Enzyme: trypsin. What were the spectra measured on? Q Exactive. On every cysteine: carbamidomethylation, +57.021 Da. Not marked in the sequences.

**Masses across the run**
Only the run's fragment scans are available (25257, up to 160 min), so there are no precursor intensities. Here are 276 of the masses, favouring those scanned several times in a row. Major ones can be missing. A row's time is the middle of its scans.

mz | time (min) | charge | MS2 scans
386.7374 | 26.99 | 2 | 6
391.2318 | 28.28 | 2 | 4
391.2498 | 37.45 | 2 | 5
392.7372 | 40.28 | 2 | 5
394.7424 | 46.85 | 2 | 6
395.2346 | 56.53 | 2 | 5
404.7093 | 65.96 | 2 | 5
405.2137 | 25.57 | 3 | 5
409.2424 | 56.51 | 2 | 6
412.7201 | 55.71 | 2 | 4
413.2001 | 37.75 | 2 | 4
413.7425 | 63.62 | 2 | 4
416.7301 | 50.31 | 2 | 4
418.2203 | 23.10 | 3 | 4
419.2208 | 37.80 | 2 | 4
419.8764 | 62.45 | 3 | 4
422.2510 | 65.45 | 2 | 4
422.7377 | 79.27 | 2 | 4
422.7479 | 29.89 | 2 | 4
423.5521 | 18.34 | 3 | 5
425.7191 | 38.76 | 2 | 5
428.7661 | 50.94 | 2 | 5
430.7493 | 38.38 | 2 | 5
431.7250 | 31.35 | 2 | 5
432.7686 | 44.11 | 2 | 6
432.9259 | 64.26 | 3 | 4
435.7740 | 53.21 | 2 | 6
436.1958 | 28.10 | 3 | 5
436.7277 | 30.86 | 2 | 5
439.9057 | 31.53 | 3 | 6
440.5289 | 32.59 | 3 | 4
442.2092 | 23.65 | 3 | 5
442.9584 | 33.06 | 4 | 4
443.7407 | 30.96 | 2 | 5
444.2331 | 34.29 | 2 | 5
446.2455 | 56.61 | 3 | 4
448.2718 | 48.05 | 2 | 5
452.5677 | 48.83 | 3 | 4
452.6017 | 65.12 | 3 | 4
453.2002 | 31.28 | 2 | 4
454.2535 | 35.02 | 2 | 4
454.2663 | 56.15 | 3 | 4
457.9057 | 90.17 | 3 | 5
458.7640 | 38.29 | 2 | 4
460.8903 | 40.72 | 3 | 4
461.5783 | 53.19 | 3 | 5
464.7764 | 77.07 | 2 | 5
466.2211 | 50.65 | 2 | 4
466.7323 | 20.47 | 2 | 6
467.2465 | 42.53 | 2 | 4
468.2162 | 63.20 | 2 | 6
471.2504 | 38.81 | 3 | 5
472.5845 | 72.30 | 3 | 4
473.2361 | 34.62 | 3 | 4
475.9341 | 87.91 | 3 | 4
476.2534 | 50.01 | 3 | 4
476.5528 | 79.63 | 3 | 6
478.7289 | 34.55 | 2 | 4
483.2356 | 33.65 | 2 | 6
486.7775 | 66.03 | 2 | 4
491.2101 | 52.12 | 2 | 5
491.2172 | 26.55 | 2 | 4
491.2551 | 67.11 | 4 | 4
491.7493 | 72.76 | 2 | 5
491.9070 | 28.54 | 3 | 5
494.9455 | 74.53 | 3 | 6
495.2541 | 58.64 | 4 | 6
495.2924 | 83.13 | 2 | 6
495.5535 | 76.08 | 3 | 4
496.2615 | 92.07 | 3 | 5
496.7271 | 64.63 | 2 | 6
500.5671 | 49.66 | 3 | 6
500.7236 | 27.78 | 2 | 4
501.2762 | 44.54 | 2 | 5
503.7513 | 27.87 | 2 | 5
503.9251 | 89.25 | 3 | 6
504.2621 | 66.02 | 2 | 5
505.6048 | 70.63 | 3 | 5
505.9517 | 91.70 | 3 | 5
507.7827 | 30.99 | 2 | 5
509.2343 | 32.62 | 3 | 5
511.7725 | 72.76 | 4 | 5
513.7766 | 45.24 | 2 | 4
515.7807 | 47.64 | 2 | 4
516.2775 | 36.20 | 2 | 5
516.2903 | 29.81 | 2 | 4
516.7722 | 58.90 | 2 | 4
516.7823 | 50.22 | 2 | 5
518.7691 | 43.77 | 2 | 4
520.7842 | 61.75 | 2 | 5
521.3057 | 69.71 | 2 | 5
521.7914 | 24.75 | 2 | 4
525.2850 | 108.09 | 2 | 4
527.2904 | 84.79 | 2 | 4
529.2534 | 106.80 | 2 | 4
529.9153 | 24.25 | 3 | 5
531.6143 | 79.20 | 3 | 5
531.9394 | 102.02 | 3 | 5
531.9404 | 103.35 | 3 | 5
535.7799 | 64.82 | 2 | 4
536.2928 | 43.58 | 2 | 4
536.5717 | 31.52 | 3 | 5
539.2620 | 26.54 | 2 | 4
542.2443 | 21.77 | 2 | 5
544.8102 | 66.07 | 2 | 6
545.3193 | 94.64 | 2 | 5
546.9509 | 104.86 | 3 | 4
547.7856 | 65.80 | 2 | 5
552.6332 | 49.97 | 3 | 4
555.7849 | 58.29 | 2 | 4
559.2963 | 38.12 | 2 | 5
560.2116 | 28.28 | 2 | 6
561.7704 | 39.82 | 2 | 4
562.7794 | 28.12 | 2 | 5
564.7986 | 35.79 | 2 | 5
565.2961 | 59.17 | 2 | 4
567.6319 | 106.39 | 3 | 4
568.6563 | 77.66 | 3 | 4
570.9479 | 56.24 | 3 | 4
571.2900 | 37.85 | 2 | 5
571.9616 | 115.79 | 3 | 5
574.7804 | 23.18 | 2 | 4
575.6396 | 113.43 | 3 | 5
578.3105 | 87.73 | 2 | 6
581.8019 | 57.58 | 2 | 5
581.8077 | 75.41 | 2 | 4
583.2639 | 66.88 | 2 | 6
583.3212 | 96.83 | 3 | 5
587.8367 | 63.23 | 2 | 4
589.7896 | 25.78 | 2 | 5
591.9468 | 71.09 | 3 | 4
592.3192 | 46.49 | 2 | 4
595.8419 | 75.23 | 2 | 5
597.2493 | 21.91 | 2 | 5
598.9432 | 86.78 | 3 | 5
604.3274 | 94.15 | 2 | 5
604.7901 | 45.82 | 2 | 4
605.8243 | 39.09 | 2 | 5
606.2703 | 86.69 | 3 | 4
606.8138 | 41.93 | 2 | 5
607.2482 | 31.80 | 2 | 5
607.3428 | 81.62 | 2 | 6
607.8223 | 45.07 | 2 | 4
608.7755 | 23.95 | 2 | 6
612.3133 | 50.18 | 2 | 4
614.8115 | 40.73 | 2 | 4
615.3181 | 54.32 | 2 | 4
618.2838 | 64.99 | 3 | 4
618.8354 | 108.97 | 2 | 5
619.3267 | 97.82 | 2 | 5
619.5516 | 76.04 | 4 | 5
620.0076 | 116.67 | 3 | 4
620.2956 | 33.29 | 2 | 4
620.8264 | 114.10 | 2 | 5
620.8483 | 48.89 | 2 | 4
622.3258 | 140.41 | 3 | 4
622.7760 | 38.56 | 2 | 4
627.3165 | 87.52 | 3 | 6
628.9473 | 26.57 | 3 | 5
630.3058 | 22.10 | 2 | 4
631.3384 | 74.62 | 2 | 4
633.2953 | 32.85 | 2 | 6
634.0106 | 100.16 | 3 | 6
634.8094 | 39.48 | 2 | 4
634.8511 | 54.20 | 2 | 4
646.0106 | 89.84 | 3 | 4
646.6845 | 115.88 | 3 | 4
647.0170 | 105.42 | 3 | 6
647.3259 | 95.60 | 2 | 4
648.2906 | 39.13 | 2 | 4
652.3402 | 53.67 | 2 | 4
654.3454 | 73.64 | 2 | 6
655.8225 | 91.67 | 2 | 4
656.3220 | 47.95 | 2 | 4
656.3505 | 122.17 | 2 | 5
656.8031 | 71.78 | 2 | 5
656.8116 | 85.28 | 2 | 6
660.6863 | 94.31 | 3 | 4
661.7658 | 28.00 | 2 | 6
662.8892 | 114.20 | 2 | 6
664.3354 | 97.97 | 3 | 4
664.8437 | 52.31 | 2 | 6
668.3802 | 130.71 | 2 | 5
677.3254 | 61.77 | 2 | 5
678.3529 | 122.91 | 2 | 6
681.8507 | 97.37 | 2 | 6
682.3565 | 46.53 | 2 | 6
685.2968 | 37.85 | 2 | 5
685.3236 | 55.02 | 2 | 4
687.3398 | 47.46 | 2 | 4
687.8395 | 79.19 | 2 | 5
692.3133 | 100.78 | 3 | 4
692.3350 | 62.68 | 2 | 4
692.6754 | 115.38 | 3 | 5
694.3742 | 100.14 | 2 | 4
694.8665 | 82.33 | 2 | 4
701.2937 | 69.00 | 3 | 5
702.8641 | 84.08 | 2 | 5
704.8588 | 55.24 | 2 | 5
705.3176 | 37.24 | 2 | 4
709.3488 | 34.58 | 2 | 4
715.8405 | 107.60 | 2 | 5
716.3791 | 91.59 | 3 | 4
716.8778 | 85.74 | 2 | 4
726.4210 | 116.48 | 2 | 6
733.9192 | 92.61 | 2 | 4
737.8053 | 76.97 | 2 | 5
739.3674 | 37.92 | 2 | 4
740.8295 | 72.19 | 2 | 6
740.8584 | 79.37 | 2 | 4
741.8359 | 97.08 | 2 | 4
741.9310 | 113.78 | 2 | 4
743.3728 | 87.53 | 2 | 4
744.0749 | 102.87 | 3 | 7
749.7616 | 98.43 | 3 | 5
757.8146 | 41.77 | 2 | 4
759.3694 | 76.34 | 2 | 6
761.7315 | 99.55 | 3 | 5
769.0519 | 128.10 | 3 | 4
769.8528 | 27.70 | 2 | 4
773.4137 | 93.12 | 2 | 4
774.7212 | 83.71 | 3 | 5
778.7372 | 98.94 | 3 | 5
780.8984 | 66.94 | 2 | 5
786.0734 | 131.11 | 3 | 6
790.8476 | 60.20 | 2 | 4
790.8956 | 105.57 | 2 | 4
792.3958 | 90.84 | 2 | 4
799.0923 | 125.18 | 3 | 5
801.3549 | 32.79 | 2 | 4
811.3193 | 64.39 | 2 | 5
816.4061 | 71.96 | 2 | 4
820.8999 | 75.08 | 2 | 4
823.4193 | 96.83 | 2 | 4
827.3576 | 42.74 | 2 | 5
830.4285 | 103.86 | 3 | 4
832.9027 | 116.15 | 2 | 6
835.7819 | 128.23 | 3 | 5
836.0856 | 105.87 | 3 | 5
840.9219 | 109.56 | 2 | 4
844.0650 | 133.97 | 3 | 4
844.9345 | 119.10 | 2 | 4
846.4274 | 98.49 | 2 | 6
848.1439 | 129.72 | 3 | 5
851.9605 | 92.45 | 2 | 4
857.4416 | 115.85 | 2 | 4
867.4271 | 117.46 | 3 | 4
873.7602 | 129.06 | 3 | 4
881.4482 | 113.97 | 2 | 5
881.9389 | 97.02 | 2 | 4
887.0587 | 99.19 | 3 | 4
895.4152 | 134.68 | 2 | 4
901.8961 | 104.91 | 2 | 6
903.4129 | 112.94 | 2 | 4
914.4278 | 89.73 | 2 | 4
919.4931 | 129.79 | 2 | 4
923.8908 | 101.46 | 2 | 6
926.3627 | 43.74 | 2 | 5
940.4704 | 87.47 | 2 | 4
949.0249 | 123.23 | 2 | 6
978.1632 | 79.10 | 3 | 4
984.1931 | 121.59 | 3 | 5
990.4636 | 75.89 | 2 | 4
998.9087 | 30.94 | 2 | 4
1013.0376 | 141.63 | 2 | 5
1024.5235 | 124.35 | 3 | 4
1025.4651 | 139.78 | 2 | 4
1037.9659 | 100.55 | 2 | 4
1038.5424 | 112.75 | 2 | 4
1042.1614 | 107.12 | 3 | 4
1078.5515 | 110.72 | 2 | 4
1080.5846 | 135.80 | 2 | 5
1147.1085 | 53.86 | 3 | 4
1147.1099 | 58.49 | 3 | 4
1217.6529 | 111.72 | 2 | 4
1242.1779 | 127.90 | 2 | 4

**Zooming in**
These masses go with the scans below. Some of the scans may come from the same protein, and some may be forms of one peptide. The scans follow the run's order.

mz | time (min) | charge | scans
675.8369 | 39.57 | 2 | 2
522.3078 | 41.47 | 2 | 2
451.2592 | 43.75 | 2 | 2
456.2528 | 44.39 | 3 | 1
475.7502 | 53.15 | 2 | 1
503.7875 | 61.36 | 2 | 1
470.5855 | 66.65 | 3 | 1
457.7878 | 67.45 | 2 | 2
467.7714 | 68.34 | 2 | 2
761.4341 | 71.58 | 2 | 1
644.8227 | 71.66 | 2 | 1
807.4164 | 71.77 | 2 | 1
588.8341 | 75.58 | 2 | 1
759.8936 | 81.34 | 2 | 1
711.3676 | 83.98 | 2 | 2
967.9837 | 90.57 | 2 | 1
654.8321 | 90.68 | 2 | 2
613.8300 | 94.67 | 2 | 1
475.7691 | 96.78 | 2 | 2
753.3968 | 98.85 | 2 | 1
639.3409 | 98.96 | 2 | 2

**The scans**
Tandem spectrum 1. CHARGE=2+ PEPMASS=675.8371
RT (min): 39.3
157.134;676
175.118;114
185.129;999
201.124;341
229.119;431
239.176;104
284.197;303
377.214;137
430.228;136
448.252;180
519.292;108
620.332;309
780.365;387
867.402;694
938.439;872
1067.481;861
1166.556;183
Best match: ALVEASCTAATTR
Estimated confidence: confident
Fragment assignments: 157.134 a2, 175.118 y1, 185.129 b2, 201.124 internal VE-CO, 229.119 internal VE, 284.197 b3, 377.214 y3, 448.252 y4, 519.292 y5, 620.332 y6, 780.365 y7, 867.402 y8, 938.439 y9, 1067.481 y10, 1166.556 y11

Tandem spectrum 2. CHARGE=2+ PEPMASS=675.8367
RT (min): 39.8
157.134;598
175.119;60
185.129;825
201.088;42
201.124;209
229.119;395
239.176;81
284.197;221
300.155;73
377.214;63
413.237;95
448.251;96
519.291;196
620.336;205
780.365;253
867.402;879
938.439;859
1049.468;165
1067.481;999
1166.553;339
Same precursor as scan 1. The peaks in common include that scan's y4, y5, y6, y7, y8, y9, y10 and y11.
Best match: ALVEASCTAATTR
Estimated confidence: confident
Fragment assignments: 157.134 a2, 175.119 y1, 185.129 b2, 201.088 internal EA, 201.124 internal VE-CO, 229.119 internal VE, 284.197 b3, 300.155 internal VEA, 377.214 y3, 413.237 b4, 448.251 y4, 519.291 y5, 620.336 y6, 780.365 y7, 867.402 y8, 938.439 y9, 1049.468 y10-H2O, 1067.481 y10, 1166.553 y11

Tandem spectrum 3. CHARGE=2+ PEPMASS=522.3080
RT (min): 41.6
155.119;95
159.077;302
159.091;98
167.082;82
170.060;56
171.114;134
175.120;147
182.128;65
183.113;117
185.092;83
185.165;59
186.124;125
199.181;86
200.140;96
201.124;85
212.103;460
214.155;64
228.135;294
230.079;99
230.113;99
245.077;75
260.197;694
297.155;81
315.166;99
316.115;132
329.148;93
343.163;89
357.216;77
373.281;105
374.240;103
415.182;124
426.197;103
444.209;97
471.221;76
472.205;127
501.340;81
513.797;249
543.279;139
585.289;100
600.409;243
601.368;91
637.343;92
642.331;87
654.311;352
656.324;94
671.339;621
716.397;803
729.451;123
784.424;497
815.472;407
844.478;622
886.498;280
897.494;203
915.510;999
Best match: KADEVQILK
Estimated confidence: confident
Fragment assignments: 182.128 b2-H2O, 183.113 b2-NH3, 200.140 b2, 228.135 internal VQ, 245.077 internal DE, 260.197 y2, 297.155 b3-H2O, 315.166 b3, 316.115 internal ADE, 373.281 y3, 415.182 internal ADEV, 426.197 b4-H2O, 444.209 b4, 472.205 internal DEVQ, 501.340 y4, 513.797 prec-NH3++, 543.279 b5, 600.409 y5, 654.311 b6-NH3, 671.339 b6, 729.451 y6, 784.424 b7, 844.478 y7, 915.510 y8

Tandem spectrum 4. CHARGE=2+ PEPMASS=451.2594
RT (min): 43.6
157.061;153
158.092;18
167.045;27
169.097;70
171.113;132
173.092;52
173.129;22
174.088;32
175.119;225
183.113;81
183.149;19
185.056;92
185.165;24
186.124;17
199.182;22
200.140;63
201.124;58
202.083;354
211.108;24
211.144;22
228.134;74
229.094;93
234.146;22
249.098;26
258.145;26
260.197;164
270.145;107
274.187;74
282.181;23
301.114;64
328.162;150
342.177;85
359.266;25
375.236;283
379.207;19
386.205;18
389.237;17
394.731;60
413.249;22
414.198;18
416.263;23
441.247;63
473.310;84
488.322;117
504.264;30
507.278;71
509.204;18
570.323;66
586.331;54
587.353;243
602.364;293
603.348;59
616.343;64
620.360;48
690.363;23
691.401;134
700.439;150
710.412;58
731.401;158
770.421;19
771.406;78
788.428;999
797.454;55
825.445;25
Best match: IGENITVR
Estimated confidence: confident
Fragment assignments: 158.092 y1-NH3, 171.113 b2, 173.129 internal TV-CO, 175.119 y1, 183.113 internal TV-H2O, 200.140 internal NI-CO, 201.124 internal TV, 228.134 internal NI, 274.187 y2, 301.114 internal GEN, 375.236 y3, 386.205 y7-NH3++, 414.198 b4, 488.322 y4, 602.364 y5, 731.401 y6, 770.421 y7-H2O, 771.406 y7-NH3, 788.428 y7

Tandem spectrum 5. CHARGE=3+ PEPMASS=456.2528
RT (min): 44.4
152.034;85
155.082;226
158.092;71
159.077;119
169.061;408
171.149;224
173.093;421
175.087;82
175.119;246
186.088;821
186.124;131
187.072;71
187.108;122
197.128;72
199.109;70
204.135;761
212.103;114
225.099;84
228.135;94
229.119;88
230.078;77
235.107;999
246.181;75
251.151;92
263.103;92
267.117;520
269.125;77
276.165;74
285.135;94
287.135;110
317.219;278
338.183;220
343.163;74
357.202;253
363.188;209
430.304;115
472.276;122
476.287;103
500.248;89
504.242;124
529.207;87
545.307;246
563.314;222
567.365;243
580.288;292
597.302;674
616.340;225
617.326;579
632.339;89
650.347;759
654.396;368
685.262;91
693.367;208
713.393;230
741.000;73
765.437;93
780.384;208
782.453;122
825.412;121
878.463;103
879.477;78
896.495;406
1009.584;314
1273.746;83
Best match: ATGQLNQSHLLGK
Estimated confidence: confident
Fragment assignments: 155.082 b2-H2O, 173.093 b2, 186.124 y2-H2O, 187.108 y2-NH3, 204.135 y2, 212.103 b3-H2O, 269.125 internal TGQ-H2O, 287.135 internal TGQ, 317.219 y3, 338.183 internal SHL, 430.304 y4, 567.365 y5, 654.396 y6, 765.437 y7-NH3, 782.453 y7, 879.477 y8-NH3, 896.495 y8, 1009.584 y9

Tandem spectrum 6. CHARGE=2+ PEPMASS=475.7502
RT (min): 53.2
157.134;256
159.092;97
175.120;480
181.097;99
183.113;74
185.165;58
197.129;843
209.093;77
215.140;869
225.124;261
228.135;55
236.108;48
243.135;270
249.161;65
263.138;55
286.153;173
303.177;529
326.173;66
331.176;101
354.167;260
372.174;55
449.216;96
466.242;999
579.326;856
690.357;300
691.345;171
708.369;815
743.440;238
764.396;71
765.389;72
Best match: ELELAGYR
Estimated confidence: likely
Fragment assignments: 175.120 y1, 215.140 a2, 225.124 b2-H2O, 243.135 b2, 354.167 b3-H2O, 372.174 b3, 449.216 y4-NH3, 466.242 y4, 579.326 y5, 690.357 y6-H2O, 691.345 y6-NH3, 708.369 y6

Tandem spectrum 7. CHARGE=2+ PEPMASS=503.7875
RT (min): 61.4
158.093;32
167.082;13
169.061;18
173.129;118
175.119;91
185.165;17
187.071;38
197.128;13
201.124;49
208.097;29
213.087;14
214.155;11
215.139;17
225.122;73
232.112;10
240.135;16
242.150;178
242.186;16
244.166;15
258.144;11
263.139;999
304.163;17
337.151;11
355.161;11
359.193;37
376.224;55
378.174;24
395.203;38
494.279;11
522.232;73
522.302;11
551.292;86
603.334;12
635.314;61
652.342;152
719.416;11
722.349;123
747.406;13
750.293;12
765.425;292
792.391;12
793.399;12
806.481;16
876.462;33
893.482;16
Best match: LQLTGVGYR
Estimated confidence: confident
Fragment assignments: 158.093 y1-NH3, 175.119 y1, 214.155 a2, 225.122 b2-NH3, 240.135 internal TGV-H2O, 242.150 b2, 258.144 internal TGV, 378.174 y3-NH3, 395.203 y3, 551.292 y5, 635.314 y6-NH3, 652.342 y6, 747.406 y7-H2O, 765.425 y7, 876.462 y8-NH3, 893.482 y8

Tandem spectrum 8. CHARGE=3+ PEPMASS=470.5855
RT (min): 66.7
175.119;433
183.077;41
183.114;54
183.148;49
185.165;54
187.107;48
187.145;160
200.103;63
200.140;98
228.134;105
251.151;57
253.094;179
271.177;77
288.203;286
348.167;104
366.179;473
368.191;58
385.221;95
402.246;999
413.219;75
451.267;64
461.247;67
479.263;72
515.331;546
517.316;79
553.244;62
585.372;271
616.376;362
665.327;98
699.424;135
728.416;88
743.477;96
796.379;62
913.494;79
Best match: LDHLGEETLNLR
Estimated confidence: confident
Fragment assignments: 175.119 y1, 200.140 internal LN-CO, 228.134 internal LN, 251.151 internal HL, 253.094 internal DH, 271.177 y2-NH3, 288.203 y2, 348.167 b3-H2O, 366.179 b3, 385.221 y3-NH3, 402.246 y3, 451.267 a4, 461.247 b4-H2O, 479.263 b4, 515.331 y4, 616.376 y5, 665.327 b6

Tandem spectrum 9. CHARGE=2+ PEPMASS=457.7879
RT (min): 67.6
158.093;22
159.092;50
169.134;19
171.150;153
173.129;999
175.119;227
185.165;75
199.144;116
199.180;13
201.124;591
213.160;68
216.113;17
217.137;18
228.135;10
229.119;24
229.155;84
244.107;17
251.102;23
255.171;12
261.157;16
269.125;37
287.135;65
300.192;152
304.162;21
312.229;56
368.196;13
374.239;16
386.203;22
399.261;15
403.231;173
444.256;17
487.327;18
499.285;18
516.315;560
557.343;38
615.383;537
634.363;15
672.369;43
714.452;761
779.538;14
Best match: SIVVLVER
Estimated confidence: confident
Fragment assignments: 158.093 y1-NH3, 171.150 internal VV-CO, 173.129 a2, 175.119 y1, 185.165 internal IV-CO, 199.144 internal VV, 201.124 b2, 213.160 internal IV, 229.119 internal VE, 287.135 y2-NH3, 300.192 b3, 304.162 y2, 312.229 internal IVV, 386.203 y3-NH3, 399.261 b4, 403.231 y3, 499.285 y4-NH3, 516.315 y4, 615.383 y5, 714.452 y6

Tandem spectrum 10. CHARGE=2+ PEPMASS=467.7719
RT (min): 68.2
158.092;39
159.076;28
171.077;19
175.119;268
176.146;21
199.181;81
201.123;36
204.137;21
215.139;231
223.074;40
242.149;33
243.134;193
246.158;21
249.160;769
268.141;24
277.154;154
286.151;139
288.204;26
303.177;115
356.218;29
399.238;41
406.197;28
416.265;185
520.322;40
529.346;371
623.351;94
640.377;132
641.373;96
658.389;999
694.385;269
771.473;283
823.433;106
Best match: YLELIQR
Estimated confidence: confident
Fragment assignments: 158.092 y1-NH3, 175.119 y1, 215.139 internal LE-CO, 242.149 internal IQ, 243.134 internal LE, 249.160 a2, 277.154 b2, 286.151 y2-NH3, 303.177 y2, 356.218 internal LEL, 399.238 y3-NH3, 406.197 b3, 416.265 y3, 529.346 y4, 640.377 y5-H2O, 658.389 y5, 771.473 y6

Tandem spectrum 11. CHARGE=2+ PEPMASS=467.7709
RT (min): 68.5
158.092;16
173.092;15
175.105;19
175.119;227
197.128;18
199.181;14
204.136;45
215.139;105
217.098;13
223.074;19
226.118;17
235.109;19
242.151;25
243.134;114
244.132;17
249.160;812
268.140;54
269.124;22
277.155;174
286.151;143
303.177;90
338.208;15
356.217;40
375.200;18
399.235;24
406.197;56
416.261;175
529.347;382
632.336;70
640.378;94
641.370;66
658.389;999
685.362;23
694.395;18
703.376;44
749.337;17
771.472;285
Same precursor as scan 10 and at about the same time. Recurring here: scan 10's b2, b3, y1, y2, y3, y4, y5 and y6.
Best match: YLELIQR
Estimated confidence: confident
Fragment assignments: 158.092 y1-NH3, 175.119 y1, 215.139 internal LE-CO, 242.151 internal IQ, 243.134 internal LE, 249.160 a2, 277.155 b2, 286.151 y2-NH3, 303.177 y2, 338.208 internal LEL-H2O, 356.217 internal LEL, 399.235 y3-NH3, 406.197 b3, 416.261 y3, 529.347 y4, 640.378 y5-H2O, 658.389 y5, 771.472 y6

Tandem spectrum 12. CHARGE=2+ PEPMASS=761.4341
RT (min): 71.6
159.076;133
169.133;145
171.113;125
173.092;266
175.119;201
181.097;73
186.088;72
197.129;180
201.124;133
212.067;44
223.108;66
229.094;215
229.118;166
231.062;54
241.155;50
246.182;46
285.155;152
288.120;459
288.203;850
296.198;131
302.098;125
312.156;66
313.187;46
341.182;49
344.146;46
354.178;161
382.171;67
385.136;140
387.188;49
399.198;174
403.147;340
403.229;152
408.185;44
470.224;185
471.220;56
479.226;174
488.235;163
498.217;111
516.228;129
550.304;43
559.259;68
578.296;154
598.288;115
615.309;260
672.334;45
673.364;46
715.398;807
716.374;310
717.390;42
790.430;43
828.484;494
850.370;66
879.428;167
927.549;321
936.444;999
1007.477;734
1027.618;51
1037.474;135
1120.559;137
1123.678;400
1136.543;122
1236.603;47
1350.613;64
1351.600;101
Best match: VANNPVVLPSGVEVK
Estimated confidence: confident
Fragment assignments: 171.113 b2, 246.182 y2, 285.155 b3, 296.198 internal PVV, 341.182 internal PSGV, 382.171 b4-NH3, 399.198 b4, 470.224 internal PSGVE, 479.226 b5-NH3, 578.296 b6-NH3, 715.398 y7, 828.484 y8, 927.549 y9, 1123.678 y11

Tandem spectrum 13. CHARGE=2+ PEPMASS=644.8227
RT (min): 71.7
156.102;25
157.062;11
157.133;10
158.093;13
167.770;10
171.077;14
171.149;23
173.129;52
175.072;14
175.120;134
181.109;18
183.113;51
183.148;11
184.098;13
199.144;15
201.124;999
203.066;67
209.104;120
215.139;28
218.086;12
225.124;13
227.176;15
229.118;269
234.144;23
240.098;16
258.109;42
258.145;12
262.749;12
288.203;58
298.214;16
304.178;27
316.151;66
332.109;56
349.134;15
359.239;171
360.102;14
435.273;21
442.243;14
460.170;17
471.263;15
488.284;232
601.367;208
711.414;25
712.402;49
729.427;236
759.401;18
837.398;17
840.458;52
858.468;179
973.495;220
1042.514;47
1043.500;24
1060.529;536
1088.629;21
Best match: DLSDEQLEALR
Estimated confidence: confident
Fragment assignments: 158.093 y1-NH3, 175.072 internal SD-CO, 175.120 y1, 201.124 a2, 203.066 internal SD, 229.118 b2, 240.098 internal EQ-H2O, 258.109 internal EQ, 288.203 y2, 316.151 b3, 332.109 internal SDE, 359.239 y3, 460.170 internal SDEQ, 488.284 y4, 601.367 y5, 711.414 y6-H2O, 712.402 y6-NH3, 729.427 y6, 840.458 y7-H2O, 858.468 y7, 973.495 y8, 1042.514 y9-H2O, 1043.500 y9-NH3, 1060.529 y9

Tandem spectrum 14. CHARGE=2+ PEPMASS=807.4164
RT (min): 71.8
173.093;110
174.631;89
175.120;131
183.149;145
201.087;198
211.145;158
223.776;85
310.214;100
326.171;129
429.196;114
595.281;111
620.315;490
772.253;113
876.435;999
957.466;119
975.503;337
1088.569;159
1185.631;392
Best match: AEIDPLVGAQPYQGR
Estimated confidence: confident
Fragment assignments: 173.093 a2, 175.120 y1, 183.149 internal PL-CO, 201.087 b2, 211.145 internal PL, 310.214 internal PLV, 326.171 internal IDP, 429.196 b4, 620.315 y5, 876.435 y8, 975.503 y9, 1088.569 y10, 1185.631 y11

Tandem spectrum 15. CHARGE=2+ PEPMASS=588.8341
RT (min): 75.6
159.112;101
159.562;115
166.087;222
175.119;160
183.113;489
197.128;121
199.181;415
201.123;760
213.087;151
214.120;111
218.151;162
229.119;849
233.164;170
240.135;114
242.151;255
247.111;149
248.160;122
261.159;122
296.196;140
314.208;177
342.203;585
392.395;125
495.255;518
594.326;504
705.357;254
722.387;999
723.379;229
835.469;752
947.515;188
Best match: LDIIQVNYAK
Estimated confidence: confident
Fragment assignments: 201.123 a2, 214.120 internal VN, 218.151 y2, 229.119 b2, 242.151 internal IQ, 314.208 a3, 342.203 b3, 495.255 y4, 594.326 y5, 705.357 y6-NH3, 722.387 y6, 835.469 y7

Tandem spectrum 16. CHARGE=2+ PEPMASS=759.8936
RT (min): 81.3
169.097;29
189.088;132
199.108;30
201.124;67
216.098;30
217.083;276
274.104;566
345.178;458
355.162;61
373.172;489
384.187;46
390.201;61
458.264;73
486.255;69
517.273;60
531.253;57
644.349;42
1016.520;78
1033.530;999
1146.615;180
Best match: SEGVIPASQFLNEK
Estimated confidence: probable
Fragment assignments: 169.097 internal PA, 189.088 a2, 216.098 internal SQ, 217.083 b2, 274.104 b3, 345.178 a4, 355.162 b4-H2O, 373.172 b4, 384.187 internal PASQ, 390.201 y3, 458.264 a5, 486.255 b5, 517.273 y9++, 1016.520 b10, 1033.530 y9, 1146.615 y10

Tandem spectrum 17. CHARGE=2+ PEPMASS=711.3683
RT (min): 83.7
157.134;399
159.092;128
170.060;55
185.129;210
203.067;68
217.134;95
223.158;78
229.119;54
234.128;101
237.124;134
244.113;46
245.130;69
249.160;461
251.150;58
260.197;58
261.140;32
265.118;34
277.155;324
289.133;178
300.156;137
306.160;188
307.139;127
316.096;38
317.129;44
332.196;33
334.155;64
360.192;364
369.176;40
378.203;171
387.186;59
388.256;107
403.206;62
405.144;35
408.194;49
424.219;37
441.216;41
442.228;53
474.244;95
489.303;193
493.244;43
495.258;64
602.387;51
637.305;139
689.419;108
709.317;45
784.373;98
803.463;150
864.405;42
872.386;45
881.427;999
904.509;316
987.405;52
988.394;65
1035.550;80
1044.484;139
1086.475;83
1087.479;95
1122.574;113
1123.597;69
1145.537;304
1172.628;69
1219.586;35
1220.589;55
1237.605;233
Best match: ALDAM(ox)TNSITGALK
Estimated confidence: confident
Fragment assignments: 157.134 a2, 185.129 b2, 260.197 y2, 300.156 b3, 388.256 y4, 489.303 y5, 602.387 y6, 689.419 y7, 803.463 y8, 904.509 y9, 1122.574 y11, 1220.589 y12-NH3, 1237.605 y12
Apparently also in the isolation window: YLTYPFYAGGNR (2+), giving 277.155 b2, 378.203 b3, 403.206 y4, 474.244 y5, 637.305 y6, 784.373 y7, 881.427 y8, 1044.484 y9, 1145.537 y10

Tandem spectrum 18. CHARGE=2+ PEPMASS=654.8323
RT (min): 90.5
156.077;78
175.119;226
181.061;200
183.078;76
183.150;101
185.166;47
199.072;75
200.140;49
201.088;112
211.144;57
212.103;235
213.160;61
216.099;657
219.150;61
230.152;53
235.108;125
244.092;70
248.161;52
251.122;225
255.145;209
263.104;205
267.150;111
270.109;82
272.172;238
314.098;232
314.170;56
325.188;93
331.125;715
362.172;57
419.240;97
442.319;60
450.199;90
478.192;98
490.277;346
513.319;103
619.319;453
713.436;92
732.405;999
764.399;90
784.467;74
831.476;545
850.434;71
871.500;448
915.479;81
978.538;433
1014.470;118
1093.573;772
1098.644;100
Best match: SQDFVIEAFPR
Estimated confidence: confident
Fragment assignments: 175.119 y1, 183.078 internal EA-H2O, 185.166 internal VI-CO, 199.072 b2-NH3, 201.088 internal EA, 213.160 internal VI, 216.099 b2, 235.108 internal DF-CO, 244.092 internal QD, 255.145 y2-NH3, 263.104 internal DF, 272.172 y2, 314.098 b3-NH3, 314.170 internal IEA, 331.125 b3, 362.172 internal DFV, 419.240 y3, 450.199 a4, 478.192 b4, 490.277 y4, 619.319 y5, 732.405 y6, 831.476 y7, 978.538 y8, 1093.573 y9

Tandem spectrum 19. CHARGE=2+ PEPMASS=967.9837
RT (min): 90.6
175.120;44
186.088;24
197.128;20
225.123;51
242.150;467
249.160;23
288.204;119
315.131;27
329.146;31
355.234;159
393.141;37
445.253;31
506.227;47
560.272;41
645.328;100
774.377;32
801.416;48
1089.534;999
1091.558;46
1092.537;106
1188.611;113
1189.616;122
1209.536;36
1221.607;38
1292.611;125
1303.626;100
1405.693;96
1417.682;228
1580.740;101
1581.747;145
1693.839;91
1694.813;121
Best match: IQLYNDVPAFEAEAQAR
Estimated confidence: confident
Fragment assignments: 175.120 y1, 197.128 internal VP, 225.123 b2-NH3, 242.150 b2, 329.146 internal NDV, 355.234 b3, 393.141 internal YND, 445.253 y4, 506.227 internal LYND, 645.328 y6, 774.377 y7, 1089.534 y10, 1188.611 y11, 1189.616 y11 isotope, 1303.626 y12, 1417.682 y13, 1580.740 y14, 1581.747 y14 isotope, 1693.839 y15

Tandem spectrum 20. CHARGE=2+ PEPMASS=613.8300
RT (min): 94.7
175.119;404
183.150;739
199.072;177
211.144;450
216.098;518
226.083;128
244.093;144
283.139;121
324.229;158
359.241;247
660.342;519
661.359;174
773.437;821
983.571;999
Best match: NEPIIWDAIR
Estimated confidence: confident
Fragment assignments: 175.119 y1, 183.150 internal PI-CO, 211.144 internal PI, 216.098 a2, 226.083 b2-H2O, 244.093 b2, 324.229 internal PII, 359.241 y3, 660.342 y5, 773.437 y6, 983.571 y8

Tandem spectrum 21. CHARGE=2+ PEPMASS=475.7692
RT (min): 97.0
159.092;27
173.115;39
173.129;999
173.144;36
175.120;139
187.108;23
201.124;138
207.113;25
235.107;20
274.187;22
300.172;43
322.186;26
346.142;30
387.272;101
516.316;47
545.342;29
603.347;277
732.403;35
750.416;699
Best match: SLFSEIVR
Estimated confidence: probable
Source protein: ABC transporter (THAPSDRAFT_33580, B8C0F8, Thalassiosira pseudonana)
Fragment assignments: 173.129 a2, 175.120 y1, 201.124 b2, 207.113 internal FS-CO, 235.107 internal FS, 274.187 y2, 387.272 y3, 516.316 y4, 603.347 y5, 732.403 y6-H2O, 750.416 y6

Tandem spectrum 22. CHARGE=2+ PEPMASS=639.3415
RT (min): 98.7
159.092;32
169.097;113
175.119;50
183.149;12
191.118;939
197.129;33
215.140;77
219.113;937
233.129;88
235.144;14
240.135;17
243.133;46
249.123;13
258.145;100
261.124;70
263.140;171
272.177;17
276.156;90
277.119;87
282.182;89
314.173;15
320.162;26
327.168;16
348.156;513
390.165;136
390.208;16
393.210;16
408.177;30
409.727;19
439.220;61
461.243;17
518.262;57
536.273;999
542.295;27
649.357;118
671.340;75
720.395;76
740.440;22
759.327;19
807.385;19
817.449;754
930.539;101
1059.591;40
Best match: AFELPALPYEK
Estimated confidence: confident
Fragment assignments: 169.097 internal PA, 191.118 a2, 215.140 internal EL-CO, 219.113 b2, 233.129 internal PY-CO, 243.133 internal EL, 249.123 internal FE-CO, 258.145 y2-H2O, 261.124 internal PY, 276.156 y2, 277.119 internal FE, 282.182 internal LPA, 320.162 a3, 348.156 b3, 390.165 internal PYE, 439.220 y3, 461.243 b4, 518.262 y4-H2O, 536.273 y4, 542.295 internal PALPY, 649.357 y5, 671.340 internal PALPYE, 720.395 y6, 817.449 y7, 930.539 y8

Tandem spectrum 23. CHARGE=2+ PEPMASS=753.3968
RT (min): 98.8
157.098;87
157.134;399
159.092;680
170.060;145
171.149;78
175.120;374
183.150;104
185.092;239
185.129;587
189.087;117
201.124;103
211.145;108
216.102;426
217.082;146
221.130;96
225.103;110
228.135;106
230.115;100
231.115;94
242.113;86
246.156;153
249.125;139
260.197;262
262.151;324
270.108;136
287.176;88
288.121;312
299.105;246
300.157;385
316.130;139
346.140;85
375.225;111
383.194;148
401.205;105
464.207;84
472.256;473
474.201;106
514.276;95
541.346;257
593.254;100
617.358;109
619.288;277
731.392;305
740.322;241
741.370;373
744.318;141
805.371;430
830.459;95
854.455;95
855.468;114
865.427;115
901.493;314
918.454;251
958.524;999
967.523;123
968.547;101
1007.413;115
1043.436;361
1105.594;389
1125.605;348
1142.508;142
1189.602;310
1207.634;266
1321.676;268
Best match: IADTFGGINLEDIK
Estimated confidence: confident
Fragment assignments: 157.134 a2, 185.129 b2, 228.135 internal GGI, 260.197 y2, 270.108 internal ADT-H2O, 288.121 internal ADT, 300.157 b3, 375.225 y3, 383.194 b4-H2O, 401.205 b4, 617.358 y5, 731.392 y6, 958.524 y9, 1105.594 y10, 1321.676 y12

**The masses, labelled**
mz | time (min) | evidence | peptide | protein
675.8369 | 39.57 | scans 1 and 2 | ALVEASCTAATTR | -
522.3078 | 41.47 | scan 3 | KADEVQILK | -
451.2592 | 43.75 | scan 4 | IGENITVR | -
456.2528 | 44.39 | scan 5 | ATGQLNQSHLLGK | -
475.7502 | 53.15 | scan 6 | ELELAGYR (uncertain) | -
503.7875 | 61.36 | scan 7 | LQLTGVGYR | -
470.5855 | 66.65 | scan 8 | LDHLGEETLNLR | -
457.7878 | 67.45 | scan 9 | SIVVLVER | -
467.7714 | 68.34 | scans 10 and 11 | YLELIQR | -
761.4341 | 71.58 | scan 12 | VANNPVVLPSGVEVK | -
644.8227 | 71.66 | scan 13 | DLSDEQLEALR | -
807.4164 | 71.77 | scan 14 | AEIDPLVGAQPYQGR | -
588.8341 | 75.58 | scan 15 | LDIIQVNYAK | -
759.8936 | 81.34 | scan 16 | SEGVIPASQFLNEK | -
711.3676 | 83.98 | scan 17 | ALDAM(ox)TNSITGALK | -
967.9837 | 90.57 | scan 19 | IQLYNDVPAFEAEAQAR | -
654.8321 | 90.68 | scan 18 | SQDFVIEAFPR | -
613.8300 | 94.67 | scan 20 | NEPIIWDAIR | -
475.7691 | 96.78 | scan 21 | SLFSEIVR | ABC transporter (B8C0F8)
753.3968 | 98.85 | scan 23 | IADTFGGINLEDIK | -
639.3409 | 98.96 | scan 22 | AFELPALPYEK | -